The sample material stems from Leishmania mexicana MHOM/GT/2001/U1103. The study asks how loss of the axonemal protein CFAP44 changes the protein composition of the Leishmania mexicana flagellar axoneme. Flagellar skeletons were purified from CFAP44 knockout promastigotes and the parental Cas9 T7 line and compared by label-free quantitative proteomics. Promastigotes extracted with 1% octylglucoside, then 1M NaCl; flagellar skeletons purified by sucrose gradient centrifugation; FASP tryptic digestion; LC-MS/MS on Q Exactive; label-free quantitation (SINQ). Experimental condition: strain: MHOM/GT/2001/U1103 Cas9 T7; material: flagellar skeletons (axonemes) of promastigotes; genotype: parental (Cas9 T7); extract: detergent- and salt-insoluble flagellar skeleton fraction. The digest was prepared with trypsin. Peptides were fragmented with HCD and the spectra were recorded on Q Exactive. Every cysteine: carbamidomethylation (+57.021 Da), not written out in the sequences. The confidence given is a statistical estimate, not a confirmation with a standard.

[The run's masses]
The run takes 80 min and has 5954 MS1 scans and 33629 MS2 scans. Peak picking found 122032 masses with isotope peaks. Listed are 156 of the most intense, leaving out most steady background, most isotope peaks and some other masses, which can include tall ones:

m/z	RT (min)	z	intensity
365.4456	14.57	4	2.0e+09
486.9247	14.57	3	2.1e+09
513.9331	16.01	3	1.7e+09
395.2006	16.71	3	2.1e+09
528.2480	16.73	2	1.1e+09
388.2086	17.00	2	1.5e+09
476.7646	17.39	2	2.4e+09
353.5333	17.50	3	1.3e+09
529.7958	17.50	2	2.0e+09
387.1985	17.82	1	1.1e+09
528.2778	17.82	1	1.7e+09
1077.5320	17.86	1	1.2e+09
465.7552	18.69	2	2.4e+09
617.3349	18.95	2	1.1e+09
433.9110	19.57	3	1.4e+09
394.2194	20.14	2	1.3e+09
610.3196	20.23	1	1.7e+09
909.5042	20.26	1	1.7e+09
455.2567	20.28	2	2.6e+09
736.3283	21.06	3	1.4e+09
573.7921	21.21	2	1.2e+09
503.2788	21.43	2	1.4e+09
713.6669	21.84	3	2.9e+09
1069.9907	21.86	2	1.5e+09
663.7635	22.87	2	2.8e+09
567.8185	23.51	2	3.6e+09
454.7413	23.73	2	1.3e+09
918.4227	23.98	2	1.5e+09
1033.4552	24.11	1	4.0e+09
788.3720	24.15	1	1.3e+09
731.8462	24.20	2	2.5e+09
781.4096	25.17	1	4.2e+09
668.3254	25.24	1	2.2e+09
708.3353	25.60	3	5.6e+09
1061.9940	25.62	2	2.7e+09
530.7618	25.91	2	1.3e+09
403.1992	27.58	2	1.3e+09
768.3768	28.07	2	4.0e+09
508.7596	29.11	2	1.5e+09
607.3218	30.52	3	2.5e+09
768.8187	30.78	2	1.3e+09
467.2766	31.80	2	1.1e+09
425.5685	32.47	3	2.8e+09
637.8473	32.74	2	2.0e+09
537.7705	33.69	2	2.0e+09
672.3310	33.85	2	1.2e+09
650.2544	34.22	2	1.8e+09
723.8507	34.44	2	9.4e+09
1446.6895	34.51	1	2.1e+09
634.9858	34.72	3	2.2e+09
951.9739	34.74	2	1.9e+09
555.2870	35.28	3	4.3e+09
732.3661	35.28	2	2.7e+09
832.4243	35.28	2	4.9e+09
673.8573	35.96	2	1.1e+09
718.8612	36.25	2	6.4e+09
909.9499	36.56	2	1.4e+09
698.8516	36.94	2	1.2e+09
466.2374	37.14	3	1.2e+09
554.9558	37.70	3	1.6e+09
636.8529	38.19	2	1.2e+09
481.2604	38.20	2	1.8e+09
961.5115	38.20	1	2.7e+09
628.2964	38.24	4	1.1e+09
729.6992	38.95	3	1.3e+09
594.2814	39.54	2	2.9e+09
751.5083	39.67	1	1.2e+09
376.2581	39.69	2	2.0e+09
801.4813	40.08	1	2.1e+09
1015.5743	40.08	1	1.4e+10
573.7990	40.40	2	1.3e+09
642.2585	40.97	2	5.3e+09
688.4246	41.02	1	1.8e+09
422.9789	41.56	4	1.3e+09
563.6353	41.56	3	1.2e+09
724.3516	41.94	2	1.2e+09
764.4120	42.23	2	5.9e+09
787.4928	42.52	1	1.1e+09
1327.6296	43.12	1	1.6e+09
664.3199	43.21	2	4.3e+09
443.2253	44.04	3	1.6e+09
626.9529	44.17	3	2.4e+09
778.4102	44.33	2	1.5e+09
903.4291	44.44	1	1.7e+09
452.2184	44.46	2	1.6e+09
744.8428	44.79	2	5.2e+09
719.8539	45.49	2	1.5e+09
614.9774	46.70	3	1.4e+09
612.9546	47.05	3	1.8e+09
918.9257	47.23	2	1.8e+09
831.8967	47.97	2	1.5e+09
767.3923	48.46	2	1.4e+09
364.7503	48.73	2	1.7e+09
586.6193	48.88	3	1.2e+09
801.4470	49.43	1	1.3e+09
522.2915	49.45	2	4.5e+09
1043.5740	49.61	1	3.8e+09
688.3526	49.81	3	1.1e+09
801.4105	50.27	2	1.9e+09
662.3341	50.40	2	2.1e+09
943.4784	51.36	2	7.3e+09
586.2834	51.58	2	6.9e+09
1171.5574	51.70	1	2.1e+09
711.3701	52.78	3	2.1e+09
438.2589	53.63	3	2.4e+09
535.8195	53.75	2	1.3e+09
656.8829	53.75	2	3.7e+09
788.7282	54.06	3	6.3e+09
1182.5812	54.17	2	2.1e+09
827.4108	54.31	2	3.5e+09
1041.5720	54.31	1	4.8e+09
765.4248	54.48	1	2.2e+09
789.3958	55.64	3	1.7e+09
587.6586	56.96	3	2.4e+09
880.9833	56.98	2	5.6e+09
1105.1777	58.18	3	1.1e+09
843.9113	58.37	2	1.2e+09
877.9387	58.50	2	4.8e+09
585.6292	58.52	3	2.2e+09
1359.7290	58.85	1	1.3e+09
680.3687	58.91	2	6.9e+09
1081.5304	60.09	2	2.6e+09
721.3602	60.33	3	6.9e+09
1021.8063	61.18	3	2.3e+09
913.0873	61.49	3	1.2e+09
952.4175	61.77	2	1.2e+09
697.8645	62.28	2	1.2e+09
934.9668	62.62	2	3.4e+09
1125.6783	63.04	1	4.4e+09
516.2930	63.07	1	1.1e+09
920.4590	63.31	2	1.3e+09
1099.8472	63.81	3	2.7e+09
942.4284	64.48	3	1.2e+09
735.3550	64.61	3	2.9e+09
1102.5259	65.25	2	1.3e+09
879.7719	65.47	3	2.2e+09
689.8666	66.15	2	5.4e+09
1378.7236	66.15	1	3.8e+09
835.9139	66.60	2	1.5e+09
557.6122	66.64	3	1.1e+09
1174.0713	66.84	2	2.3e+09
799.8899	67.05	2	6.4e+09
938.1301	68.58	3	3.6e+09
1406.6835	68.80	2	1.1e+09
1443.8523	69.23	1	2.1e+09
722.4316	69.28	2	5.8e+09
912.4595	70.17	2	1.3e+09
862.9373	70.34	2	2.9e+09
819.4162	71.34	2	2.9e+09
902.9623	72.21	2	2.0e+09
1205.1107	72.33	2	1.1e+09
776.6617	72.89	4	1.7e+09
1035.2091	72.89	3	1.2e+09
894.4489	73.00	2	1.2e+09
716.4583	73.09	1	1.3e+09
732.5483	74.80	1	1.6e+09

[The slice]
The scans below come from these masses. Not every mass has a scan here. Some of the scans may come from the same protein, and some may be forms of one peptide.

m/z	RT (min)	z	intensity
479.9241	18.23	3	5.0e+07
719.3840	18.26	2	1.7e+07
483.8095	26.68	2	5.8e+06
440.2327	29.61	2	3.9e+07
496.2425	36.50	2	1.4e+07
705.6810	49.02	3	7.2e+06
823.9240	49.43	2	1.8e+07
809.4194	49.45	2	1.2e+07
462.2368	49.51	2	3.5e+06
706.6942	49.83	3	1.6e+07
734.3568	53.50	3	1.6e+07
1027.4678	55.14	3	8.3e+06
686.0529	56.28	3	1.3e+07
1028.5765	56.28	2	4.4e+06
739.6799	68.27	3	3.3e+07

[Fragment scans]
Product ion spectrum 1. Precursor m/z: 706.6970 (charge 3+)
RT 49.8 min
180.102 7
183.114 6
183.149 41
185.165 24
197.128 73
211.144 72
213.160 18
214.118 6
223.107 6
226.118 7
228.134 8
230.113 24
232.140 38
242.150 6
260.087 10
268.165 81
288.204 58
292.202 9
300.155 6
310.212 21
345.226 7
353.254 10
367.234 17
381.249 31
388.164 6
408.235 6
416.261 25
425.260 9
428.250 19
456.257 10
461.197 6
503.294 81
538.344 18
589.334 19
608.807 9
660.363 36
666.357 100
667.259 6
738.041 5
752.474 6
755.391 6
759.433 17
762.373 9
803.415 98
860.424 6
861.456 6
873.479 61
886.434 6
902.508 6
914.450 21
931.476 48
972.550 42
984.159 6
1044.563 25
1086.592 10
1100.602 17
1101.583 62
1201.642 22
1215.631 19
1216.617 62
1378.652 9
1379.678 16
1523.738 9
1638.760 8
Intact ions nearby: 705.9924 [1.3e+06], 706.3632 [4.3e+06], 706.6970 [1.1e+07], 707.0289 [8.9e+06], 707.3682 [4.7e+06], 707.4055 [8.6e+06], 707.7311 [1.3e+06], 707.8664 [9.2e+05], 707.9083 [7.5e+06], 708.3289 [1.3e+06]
Identified fragments:
y2	232.140
y3	345.226
y4	416.261
y5	503.294
y6	666.357
y7	803.415
y8	931.476
y9	1044.563
y10	1101.583
y11	1216.617
y11²⁺	608.807
y12	1379.678
y14	1523.738
y14²⁺	762.373
y15	1638.760
b2	211.144
b3	310.212
b4	381.249
y8-NH3	914.450
b3-H2O	292.202
a2	183.149
a4	353.254
PV internal	197.128
LQ internal	242.150
DGS internal	260.087
PVA internal	268.165
PVAV internal	367.234
HYS internal	388.164
Likeliest peptide: LPVAVDGSYN[Deamidated]GLQHYSAIGR (confidence 0.98)

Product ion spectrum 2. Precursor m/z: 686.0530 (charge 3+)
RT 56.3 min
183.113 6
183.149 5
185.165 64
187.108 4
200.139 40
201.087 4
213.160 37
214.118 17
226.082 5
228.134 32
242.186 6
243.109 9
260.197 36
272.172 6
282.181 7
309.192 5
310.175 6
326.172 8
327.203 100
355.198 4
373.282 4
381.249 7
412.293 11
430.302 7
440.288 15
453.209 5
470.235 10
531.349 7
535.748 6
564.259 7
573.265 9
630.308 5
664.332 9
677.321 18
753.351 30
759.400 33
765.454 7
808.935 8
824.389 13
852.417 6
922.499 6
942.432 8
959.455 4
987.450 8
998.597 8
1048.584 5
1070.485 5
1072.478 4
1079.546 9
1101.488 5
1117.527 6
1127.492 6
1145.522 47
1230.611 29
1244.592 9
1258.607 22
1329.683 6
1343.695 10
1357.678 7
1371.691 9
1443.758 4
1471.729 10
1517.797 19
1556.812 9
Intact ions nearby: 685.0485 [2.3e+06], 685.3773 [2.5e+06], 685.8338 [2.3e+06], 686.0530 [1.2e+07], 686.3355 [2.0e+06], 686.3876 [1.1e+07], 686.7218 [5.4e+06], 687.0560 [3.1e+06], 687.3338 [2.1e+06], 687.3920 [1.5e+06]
Identified fragments:
y2	260.197
y3	373.282
y4	430.302
y5	531.349
y7	765.454
y14	1517.797
y14²⁺	759.400
y15²⁺	808.935
y17²⁺	922.499
b2	213.160
b3	327.203
b4	440.288
y2-H2O	242.186
y4-H2O	412.293
b3-H2O	309.192
b3-NH3	310.175
a2	185.165
NL-CO internal	200.139
VN internal	214.118
NL internal	228.134
PSER internal	470.235
Likeliest peptide: LVNLVPSERPADAYTGILK (confidence 0.99)

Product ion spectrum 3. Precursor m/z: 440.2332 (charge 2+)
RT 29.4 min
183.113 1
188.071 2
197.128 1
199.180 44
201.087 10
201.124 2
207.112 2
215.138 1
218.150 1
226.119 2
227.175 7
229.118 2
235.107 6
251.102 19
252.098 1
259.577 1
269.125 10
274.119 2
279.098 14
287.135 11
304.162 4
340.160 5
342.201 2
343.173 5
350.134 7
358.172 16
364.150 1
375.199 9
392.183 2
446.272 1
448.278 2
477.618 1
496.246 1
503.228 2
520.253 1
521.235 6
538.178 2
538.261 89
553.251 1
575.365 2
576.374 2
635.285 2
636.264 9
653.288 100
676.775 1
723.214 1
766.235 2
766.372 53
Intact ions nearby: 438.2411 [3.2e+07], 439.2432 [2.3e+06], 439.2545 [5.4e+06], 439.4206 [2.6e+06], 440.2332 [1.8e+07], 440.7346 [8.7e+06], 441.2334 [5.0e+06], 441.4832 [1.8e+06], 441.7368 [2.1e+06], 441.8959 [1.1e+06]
Identified fragments:
y2	304.162
y3	375.199
y4	538.261
y5	653.288
y6	766.372
b2	227.175
b3	342.201
y2-NH3	287.135
y3-NH3	358.172
y4-H2O	520.253
y4-NH3	521.235
y5-NH3	636.264
a2	199.180
AE internal	201.087
LD-CO internal	201.124
YA-CO internal	207.112
LD internal	229.118
YA internal	235.107
DY-CO internal	251.102
DY internal	279.098
DYA internal	350.134
YAE internal	364.150
LDY internal	392.183
Likeliest peptide: ILDYAER (confidence 0.99)

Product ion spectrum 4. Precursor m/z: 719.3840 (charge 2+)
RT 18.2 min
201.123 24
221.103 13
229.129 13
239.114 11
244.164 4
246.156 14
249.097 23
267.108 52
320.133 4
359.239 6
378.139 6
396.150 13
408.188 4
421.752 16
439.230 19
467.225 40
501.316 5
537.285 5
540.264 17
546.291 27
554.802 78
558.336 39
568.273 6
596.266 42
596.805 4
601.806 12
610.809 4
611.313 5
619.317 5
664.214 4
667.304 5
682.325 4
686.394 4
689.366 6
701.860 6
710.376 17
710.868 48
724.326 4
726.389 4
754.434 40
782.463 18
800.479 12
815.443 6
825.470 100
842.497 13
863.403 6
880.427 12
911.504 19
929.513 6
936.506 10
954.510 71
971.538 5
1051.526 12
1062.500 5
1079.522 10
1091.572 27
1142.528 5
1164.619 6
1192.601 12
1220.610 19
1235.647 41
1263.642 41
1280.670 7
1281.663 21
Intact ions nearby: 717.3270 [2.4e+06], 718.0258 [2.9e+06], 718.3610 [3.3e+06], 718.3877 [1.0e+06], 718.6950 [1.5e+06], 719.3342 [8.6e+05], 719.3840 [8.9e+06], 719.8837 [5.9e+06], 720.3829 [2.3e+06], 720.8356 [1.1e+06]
Identified fragments:
y2	246.156
y3	359.239
y5	501.316
y6	558.336
y9	842.497
y9²⁺	421.752
y10	971.538
y11²⁺	554.802
y12²⁺	619.317
b2	201.123
b4	467.225
b5	596.266
b6	667.304
b7	724.326
b8	880.427
b11	1079.522
b11²⁺	540.264
b12	1192.601
b12²⁺	596.805
b13	1263.642
y2-NH3	229.129
y8-NH3	754.434
y9-NH3	825.470
y10-NH3	954.510
y11-NH3	1091.572
y11-NH3²⁺	546.291
y12-NH3	1220.610
y12-NH3²⁺	610.809
b8-NH3	863.403
b11-NH3	1062.500
a4	439.230
a5	568.273
a11	1051.526
a12	1164.619
a13	1235.647
parent-H2O²⁺	710.376
parent-NH3²⁺	710.868
EH-CO internal	239.114
EH-H2O internal	249.097
EH internal	267.108
EHE-H2O internal	378.139
EHE internal	396.150
y12-NH3²⁺ iso1	611.313
Likeliest peptide: SIEHEAGRGAALAR (confidence 0.99)

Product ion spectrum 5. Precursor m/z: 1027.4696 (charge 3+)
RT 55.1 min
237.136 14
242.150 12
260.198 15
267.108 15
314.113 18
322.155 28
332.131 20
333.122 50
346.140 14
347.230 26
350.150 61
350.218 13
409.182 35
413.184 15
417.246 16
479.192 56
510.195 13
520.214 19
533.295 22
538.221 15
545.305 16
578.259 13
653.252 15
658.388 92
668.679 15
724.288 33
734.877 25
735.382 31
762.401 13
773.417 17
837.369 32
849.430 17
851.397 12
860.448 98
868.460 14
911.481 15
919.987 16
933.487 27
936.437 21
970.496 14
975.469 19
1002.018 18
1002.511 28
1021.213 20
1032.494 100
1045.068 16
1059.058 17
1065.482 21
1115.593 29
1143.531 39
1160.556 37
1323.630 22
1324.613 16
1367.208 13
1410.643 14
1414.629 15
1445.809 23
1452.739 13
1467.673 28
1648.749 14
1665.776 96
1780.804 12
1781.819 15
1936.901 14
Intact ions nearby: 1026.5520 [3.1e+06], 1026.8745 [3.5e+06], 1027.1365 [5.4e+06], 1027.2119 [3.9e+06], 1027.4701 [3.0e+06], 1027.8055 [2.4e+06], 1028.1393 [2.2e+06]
Identified fragments: no assignments
Likeliest peptide: unknown

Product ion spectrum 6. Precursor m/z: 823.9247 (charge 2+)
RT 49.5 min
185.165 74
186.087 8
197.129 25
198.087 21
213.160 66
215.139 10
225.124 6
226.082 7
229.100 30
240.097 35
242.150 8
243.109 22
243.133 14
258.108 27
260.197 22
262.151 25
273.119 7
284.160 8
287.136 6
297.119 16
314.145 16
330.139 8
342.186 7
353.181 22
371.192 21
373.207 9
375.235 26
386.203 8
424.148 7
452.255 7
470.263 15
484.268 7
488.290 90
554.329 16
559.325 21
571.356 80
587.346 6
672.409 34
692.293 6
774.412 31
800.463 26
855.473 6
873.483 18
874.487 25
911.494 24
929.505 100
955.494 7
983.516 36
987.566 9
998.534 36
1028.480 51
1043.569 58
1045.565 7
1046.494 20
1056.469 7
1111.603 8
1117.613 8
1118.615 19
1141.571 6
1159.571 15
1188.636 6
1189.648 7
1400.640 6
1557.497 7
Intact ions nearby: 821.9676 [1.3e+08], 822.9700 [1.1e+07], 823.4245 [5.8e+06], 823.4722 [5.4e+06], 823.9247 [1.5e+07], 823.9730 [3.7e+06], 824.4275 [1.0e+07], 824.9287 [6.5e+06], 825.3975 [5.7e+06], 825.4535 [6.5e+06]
Identified fragments:
y2	260.197
y4	488.290
y5	559.325
y7	774.412
y8	873.483
y10	1117.613
y11	1188.636
b4	330.139
y8-H2O	855.473
b3-H2O	198.087
y8 iso1	874.487
y10 iso1	1118.615
y11 iso1	1189.648
Likeliest peptide: GSANQAMIVSQAPMLK at M+1 (confidence 0.98)

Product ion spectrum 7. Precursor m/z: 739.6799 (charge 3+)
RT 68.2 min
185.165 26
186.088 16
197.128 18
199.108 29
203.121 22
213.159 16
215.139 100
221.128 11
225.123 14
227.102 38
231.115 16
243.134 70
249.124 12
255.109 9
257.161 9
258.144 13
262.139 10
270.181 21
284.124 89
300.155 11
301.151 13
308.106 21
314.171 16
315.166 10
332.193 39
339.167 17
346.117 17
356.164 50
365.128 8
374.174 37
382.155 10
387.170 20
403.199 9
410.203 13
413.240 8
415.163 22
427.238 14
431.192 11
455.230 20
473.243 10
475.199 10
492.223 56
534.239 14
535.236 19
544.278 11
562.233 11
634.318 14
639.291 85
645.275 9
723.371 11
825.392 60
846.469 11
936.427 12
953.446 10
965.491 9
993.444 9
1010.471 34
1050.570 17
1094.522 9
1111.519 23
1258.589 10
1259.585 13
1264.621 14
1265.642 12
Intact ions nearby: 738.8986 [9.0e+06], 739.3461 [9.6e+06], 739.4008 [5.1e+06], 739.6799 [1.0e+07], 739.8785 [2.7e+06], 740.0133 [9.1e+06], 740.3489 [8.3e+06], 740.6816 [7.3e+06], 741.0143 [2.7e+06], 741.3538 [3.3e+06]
Identified fragments:
y3	332.193
y4	492.223
y5	639.291
y7	825.392
y8	953.446
y9	1010.471
y10	1111.519
y11	1258.589
b2	243.134
b3	374.174
b4	473.243
b5	544.278
y2-H2O	257.161
y2-NH3	258.144
y3-NH3	315.166
y4-NH3	475.199
y8-NH3	936.427
y9-NH3	993.444
b2-H2O	225.123
b3-H2O	356.164
b4-H2O	455.230
a2	215.139
GQ internal	186.088
PE-CO internal	199.108
MV-CO internal	203.121
FT-CO internal	221.128
PE internal	227.102
MV internal	231.115
FT internal	249.124
PEG internal	284.124
FC internal	308.106
CGQ internal	346.117
FCG internal	365.128
PEGM internal	415.163
PEGMF internal	562.233
y11 iso1	1259.585
Likeliest peptide: ELMVAPEGMFTGQSVFCGQK at M+1 (confidence 0.99)

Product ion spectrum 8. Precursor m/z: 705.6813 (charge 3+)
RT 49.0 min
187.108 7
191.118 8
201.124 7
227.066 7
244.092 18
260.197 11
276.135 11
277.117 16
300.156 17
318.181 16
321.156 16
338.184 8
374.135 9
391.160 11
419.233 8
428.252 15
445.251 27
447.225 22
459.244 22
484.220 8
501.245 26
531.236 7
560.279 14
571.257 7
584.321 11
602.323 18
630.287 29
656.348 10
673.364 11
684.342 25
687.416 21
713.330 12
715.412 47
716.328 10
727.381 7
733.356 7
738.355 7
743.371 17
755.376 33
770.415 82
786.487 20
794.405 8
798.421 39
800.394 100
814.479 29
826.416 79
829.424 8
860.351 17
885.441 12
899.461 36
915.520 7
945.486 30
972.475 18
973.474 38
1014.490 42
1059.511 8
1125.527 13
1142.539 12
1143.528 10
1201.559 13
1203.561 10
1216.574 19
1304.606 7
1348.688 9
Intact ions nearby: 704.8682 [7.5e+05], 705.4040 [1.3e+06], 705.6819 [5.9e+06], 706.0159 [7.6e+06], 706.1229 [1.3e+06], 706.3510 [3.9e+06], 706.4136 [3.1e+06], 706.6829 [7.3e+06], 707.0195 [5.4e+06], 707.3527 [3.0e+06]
Identified fragments:
y2	338.184
y3	501.245
y4	630.287
y5	743.371
y6	800.394
y7	899.461
y8	1014.490
y9	1142.539
b6	684.342
b7	755.376
b8	826.416
b11	1216.574
y2-NH3	321.156
y3-NH3	484.220
y9-NH3	1125.527
b7-NH3	738.355
a6	656.348
a7	727.381
a8	798.421
NE internal	244.092
FQ internal	276.135
GIE internal	300.156
FQD internal	391.160
Likeliest peptide: LGNRNEAAFQDVGIEYYR (confidence 0.99)

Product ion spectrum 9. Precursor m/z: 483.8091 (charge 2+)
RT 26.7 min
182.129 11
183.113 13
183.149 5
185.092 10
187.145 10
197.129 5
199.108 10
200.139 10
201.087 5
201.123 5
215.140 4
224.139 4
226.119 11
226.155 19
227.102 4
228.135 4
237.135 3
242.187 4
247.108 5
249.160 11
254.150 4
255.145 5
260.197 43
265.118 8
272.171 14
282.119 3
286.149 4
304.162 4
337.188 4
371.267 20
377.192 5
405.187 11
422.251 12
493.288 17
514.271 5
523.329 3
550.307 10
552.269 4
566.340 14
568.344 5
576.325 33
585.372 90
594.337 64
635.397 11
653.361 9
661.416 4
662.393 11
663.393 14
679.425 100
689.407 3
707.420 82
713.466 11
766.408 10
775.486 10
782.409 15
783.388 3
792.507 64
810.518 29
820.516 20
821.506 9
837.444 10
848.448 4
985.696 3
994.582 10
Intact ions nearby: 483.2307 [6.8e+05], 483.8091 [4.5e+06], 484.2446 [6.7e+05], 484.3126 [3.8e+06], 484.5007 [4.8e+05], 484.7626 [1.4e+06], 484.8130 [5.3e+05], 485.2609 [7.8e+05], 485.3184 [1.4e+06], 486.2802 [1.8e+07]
Identified fragments:
y2	260.197
y7	713.466
y8	810.518
b4	422.251
b5	493.288
b6	594.337
b7	707.420
b8	820.516
y2-H2O	242.187
y8-H2O	792.507
b2-NH3	237.135
b6-H2O	576.325
b7-H2O	689.407
a6	566.340
a7	679.425
PPAA internal	337.188
Likeliest peptide: RPPAATLLK (confidence 0.99)

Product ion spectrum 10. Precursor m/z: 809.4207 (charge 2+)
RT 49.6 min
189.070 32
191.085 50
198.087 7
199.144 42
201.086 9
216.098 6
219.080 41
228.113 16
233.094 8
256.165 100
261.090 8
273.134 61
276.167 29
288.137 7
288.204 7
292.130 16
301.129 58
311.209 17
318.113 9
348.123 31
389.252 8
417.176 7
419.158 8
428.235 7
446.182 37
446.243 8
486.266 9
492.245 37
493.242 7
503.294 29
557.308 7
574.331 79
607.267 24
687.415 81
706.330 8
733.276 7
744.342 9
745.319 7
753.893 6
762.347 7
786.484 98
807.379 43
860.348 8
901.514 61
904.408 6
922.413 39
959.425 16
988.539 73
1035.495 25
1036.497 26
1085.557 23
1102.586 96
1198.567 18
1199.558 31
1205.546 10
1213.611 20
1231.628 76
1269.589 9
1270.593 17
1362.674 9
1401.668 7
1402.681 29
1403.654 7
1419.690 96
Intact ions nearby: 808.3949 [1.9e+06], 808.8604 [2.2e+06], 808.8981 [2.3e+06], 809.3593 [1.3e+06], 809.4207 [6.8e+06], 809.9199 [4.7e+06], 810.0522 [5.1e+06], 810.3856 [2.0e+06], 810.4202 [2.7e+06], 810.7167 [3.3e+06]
Identified fragments:
y2	288.204
y3	389.252
y4	503.294
y5	574.331
y6	687.415
y7	786.484
y8	901.514
y9	988.539
y10	1102.586
y11	1231.628
y12	1362.674
y13	1419.690
b2	199.144
b3	256.165
y4-NH3	486.266
y5-NH3	557.308
y10-NH3	1085.557
y11-H2O	1213.611
y13-H2O	1401.668
GM internal	189.070
NT-H2O internal	198.087
NT internal	216.098
ME-CO internal	233.094
ME internal	261.090
VGM internal	288.137
GME internal	318.113
Likeliest peptide: VVGMENSDVIANTIR (confidence 0.99)

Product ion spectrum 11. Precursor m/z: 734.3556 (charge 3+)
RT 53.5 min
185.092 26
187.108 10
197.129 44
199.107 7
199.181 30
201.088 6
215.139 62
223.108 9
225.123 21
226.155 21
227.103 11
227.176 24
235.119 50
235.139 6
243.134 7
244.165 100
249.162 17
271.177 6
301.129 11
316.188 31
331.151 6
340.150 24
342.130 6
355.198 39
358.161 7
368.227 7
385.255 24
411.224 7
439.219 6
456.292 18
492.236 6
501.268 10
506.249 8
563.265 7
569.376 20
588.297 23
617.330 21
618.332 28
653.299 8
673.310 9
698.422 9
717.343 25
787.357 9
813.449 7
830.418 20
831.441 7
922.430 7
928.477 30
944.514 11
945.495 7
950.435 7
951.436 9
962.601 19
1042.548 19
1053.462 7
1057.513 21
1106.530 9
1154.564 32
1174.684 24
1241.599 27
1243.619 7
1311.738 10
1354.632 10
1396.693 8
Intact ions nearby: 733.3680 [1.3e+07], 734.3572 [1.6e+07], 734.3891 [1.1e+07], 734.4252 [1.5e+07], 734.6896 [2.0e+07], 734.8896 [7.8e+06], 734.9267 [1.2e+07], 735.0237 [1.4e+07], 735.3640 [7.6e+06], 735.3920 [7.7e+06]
Identified fragments:
y2	244.165
y3²⁺	187.108
y5	501.268
y6	588.297
y7	717.343
y8	830.418
b2	243.134
b3	358.161
y2-H2O	226.155
y3-H2O	355.198
b2-H2O	225.123
b3-H2O	340.150
b4-H2O	439.219
b8-H2O	950.435
a2	215.139
PHYFQ internal	673.310
Likeliest peptide: ELDVNPHYFQQIESGAEPK (confidence 0.99)
Looks chimeric with: RHPDYSVVLLLR/2 at m/z 734.43, with b4 506.249, y8 962.601, y10 1174.684, y11 1311.738

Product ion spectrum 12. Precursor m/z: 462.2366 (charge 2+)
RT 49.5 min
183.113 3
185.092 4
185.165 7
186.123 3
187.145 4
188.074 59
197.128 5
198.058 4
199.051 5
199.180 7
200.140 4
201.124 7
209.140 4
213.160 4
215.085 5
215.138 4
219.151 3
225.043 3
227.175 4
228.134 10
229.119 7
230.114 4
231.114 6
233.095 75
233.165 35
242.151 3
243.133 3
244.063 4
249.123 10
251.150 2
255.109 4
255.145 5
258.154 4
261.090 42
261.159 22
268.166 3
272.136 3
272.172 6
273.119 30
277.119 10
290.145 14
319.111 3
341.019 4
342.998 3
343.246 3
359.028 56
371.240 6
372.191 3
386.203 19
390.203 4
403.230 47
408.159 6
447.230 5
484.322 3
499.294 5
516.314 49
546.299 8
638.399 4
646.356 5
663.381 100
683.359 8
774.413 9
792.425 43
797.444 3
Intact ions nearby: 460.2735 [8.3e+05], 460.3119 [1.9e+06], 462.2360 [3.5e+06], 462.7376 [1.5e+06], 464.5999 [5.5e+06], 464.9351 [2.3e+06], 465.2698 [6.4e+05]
Identified fragments:
y2	290.145
y3	403.230
y4	516.314
y5	663.381
y6	792.425
b2	261.090
b3	408.159
y2-H2O	272.136
y2-NH3	273.119
y3-NH3	386.203
y5-NH3	646.356
y6-H2O	774.413
a2	233.095
II-CO internal	199.180
ID-CO internal	201.124
II internal	227.175
ID internal	229.119
FI-CO internal	233.165
EF-CO internal	249.123
FI internal	261.159
EF internal	277.119
EFI-H2O internal	372.191
EFI internal	390.203
Likeliest peptide: MEFIIDR (confidence 0.99)

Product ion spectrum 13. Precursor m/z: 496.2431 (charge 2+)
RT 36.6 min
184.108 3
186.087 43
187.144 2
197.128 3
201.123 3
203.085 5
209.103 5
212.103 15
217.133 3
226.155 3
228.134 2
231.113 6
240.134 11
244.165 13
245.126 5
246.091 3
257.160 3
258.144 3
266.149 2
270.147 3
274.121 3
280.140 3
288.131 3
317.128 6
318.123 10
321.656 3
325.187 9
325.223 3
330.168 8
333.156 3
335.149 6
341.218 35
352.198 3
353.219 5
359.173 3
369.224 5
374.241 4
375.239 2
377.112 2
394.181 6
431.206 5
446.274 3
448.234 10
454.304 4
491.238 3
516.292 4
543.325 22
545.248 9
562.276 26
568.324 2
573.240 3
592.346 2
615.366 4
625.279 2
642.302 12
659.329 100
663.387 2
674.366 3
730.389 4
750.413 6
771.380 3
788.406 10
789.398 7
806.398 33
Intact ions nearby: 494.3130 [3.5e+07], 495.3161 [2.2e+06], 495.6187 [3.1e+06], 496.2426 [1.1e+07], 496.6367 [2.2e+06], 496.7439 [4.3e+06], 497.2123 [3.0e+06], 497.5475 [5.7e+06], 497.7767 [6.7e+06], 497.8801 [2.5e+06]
Identified fragments:
y3	375.239
y4	446.274
y5	543.325
y6	674.366
y7	788.406
b2	203.085
b3	317.128
y2-NH3	245.126
y7-NH3	771.380
Likeliest peptide: AMNMPAISR at M+1 (confidence 0.65)

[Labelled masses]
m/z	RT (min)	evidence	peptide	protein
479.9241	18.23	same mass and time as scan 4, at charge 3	SIEHEAGRGAALAR	Putative 60S ribosomal protein L2 (E9B3G8)
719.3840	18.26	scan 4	SIEHEAGRGAALAR	Putative 60S ribosomal protein L2 (E9B3G8)
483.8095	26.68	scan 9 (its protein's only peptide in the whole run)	RPPAATLLK	Protein kinase domain-containing protein (E9ARW6) (rests on one peptide)
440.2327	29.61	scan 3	ILDYAER	Putative 60S ribosomal protein L2 (E9B3G8)
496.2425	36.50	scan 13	AMNMPAISR at M+1 (uncertain)	Hydroxymethylglutaryl-coenzyme A synthase N-terminal domain-containing protein (E9AX57), if the peptide is right
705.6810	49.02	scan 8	LGNRNEAAFQDVGIEYYR	Hydroxymethylglutaryl-coenzyme A synthase N-terminal domain-containing protein (E9AX57)
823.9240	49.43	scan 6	GSANQAMIVSQAPMLK at M+1	DNA-directed RNA polymerase (E9AWV7)
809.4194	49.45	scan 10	VVGMENSDVIANTIR	DNA-directed RNA polymerase (E9AWV7)
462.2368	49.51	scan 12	MEFIIDR	Hydroxymethylglutaryl-coenzyme A synthase N-terminal domain-containing protein (E9AX57)
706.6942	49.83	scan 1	LPVAVDGSYN[Deamidated]GLQHYSAIGR	DNA-directed RNA polymerase (E9AWV7)
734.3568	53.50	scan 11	ELDVNPHYFQQIESGAEPK	Hydroxymethylglutaryl-coenzyme A synthase N-terminal domain-containing protein (E9AX57)
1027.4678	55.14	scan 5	unlabelled	-
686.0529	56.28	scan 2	LVNLVPSERPADAYTGILK	DNA-directed RNA polymerase (E9AWV7)
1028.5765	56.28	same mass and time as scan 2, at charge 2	LVNLVPSERPADAYTGILK	DNA-directed RNA polymerase (E9AWV7)
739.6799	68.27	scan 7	ELMVAPEGMFTGQSVFCGQK at M+1	Putative 60S ribosomal protein L2 (E9B3G8)

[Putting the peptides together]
- Scans 1, 2, 6 and 10: 4 peptides of DNA-directed RNA polymerase (LMXM_24_1150, E9AWV7). These scans cover residues 598-612, 927-942, 1190-1209 and 1216-1234 of its 1511 residues.
- Scans 3, 4 and 7: 3 peptides of Putative 60S ribosomal protein L2 (LMXM_31_3900, E9B3G8). These scans cover residues 31-37, 47-60 and 74-93 of its 260 residues.
- Scans 8, 11 and 12: 3 peptides of Hydroxymethylglutaryl-coenzyme A synthase N-terminal domain-containing protein (LMXM_24_2110, E9AX57). These scans cover residues 323-341 and 474-498 of its 501 residues. Scan 13 may belong here too.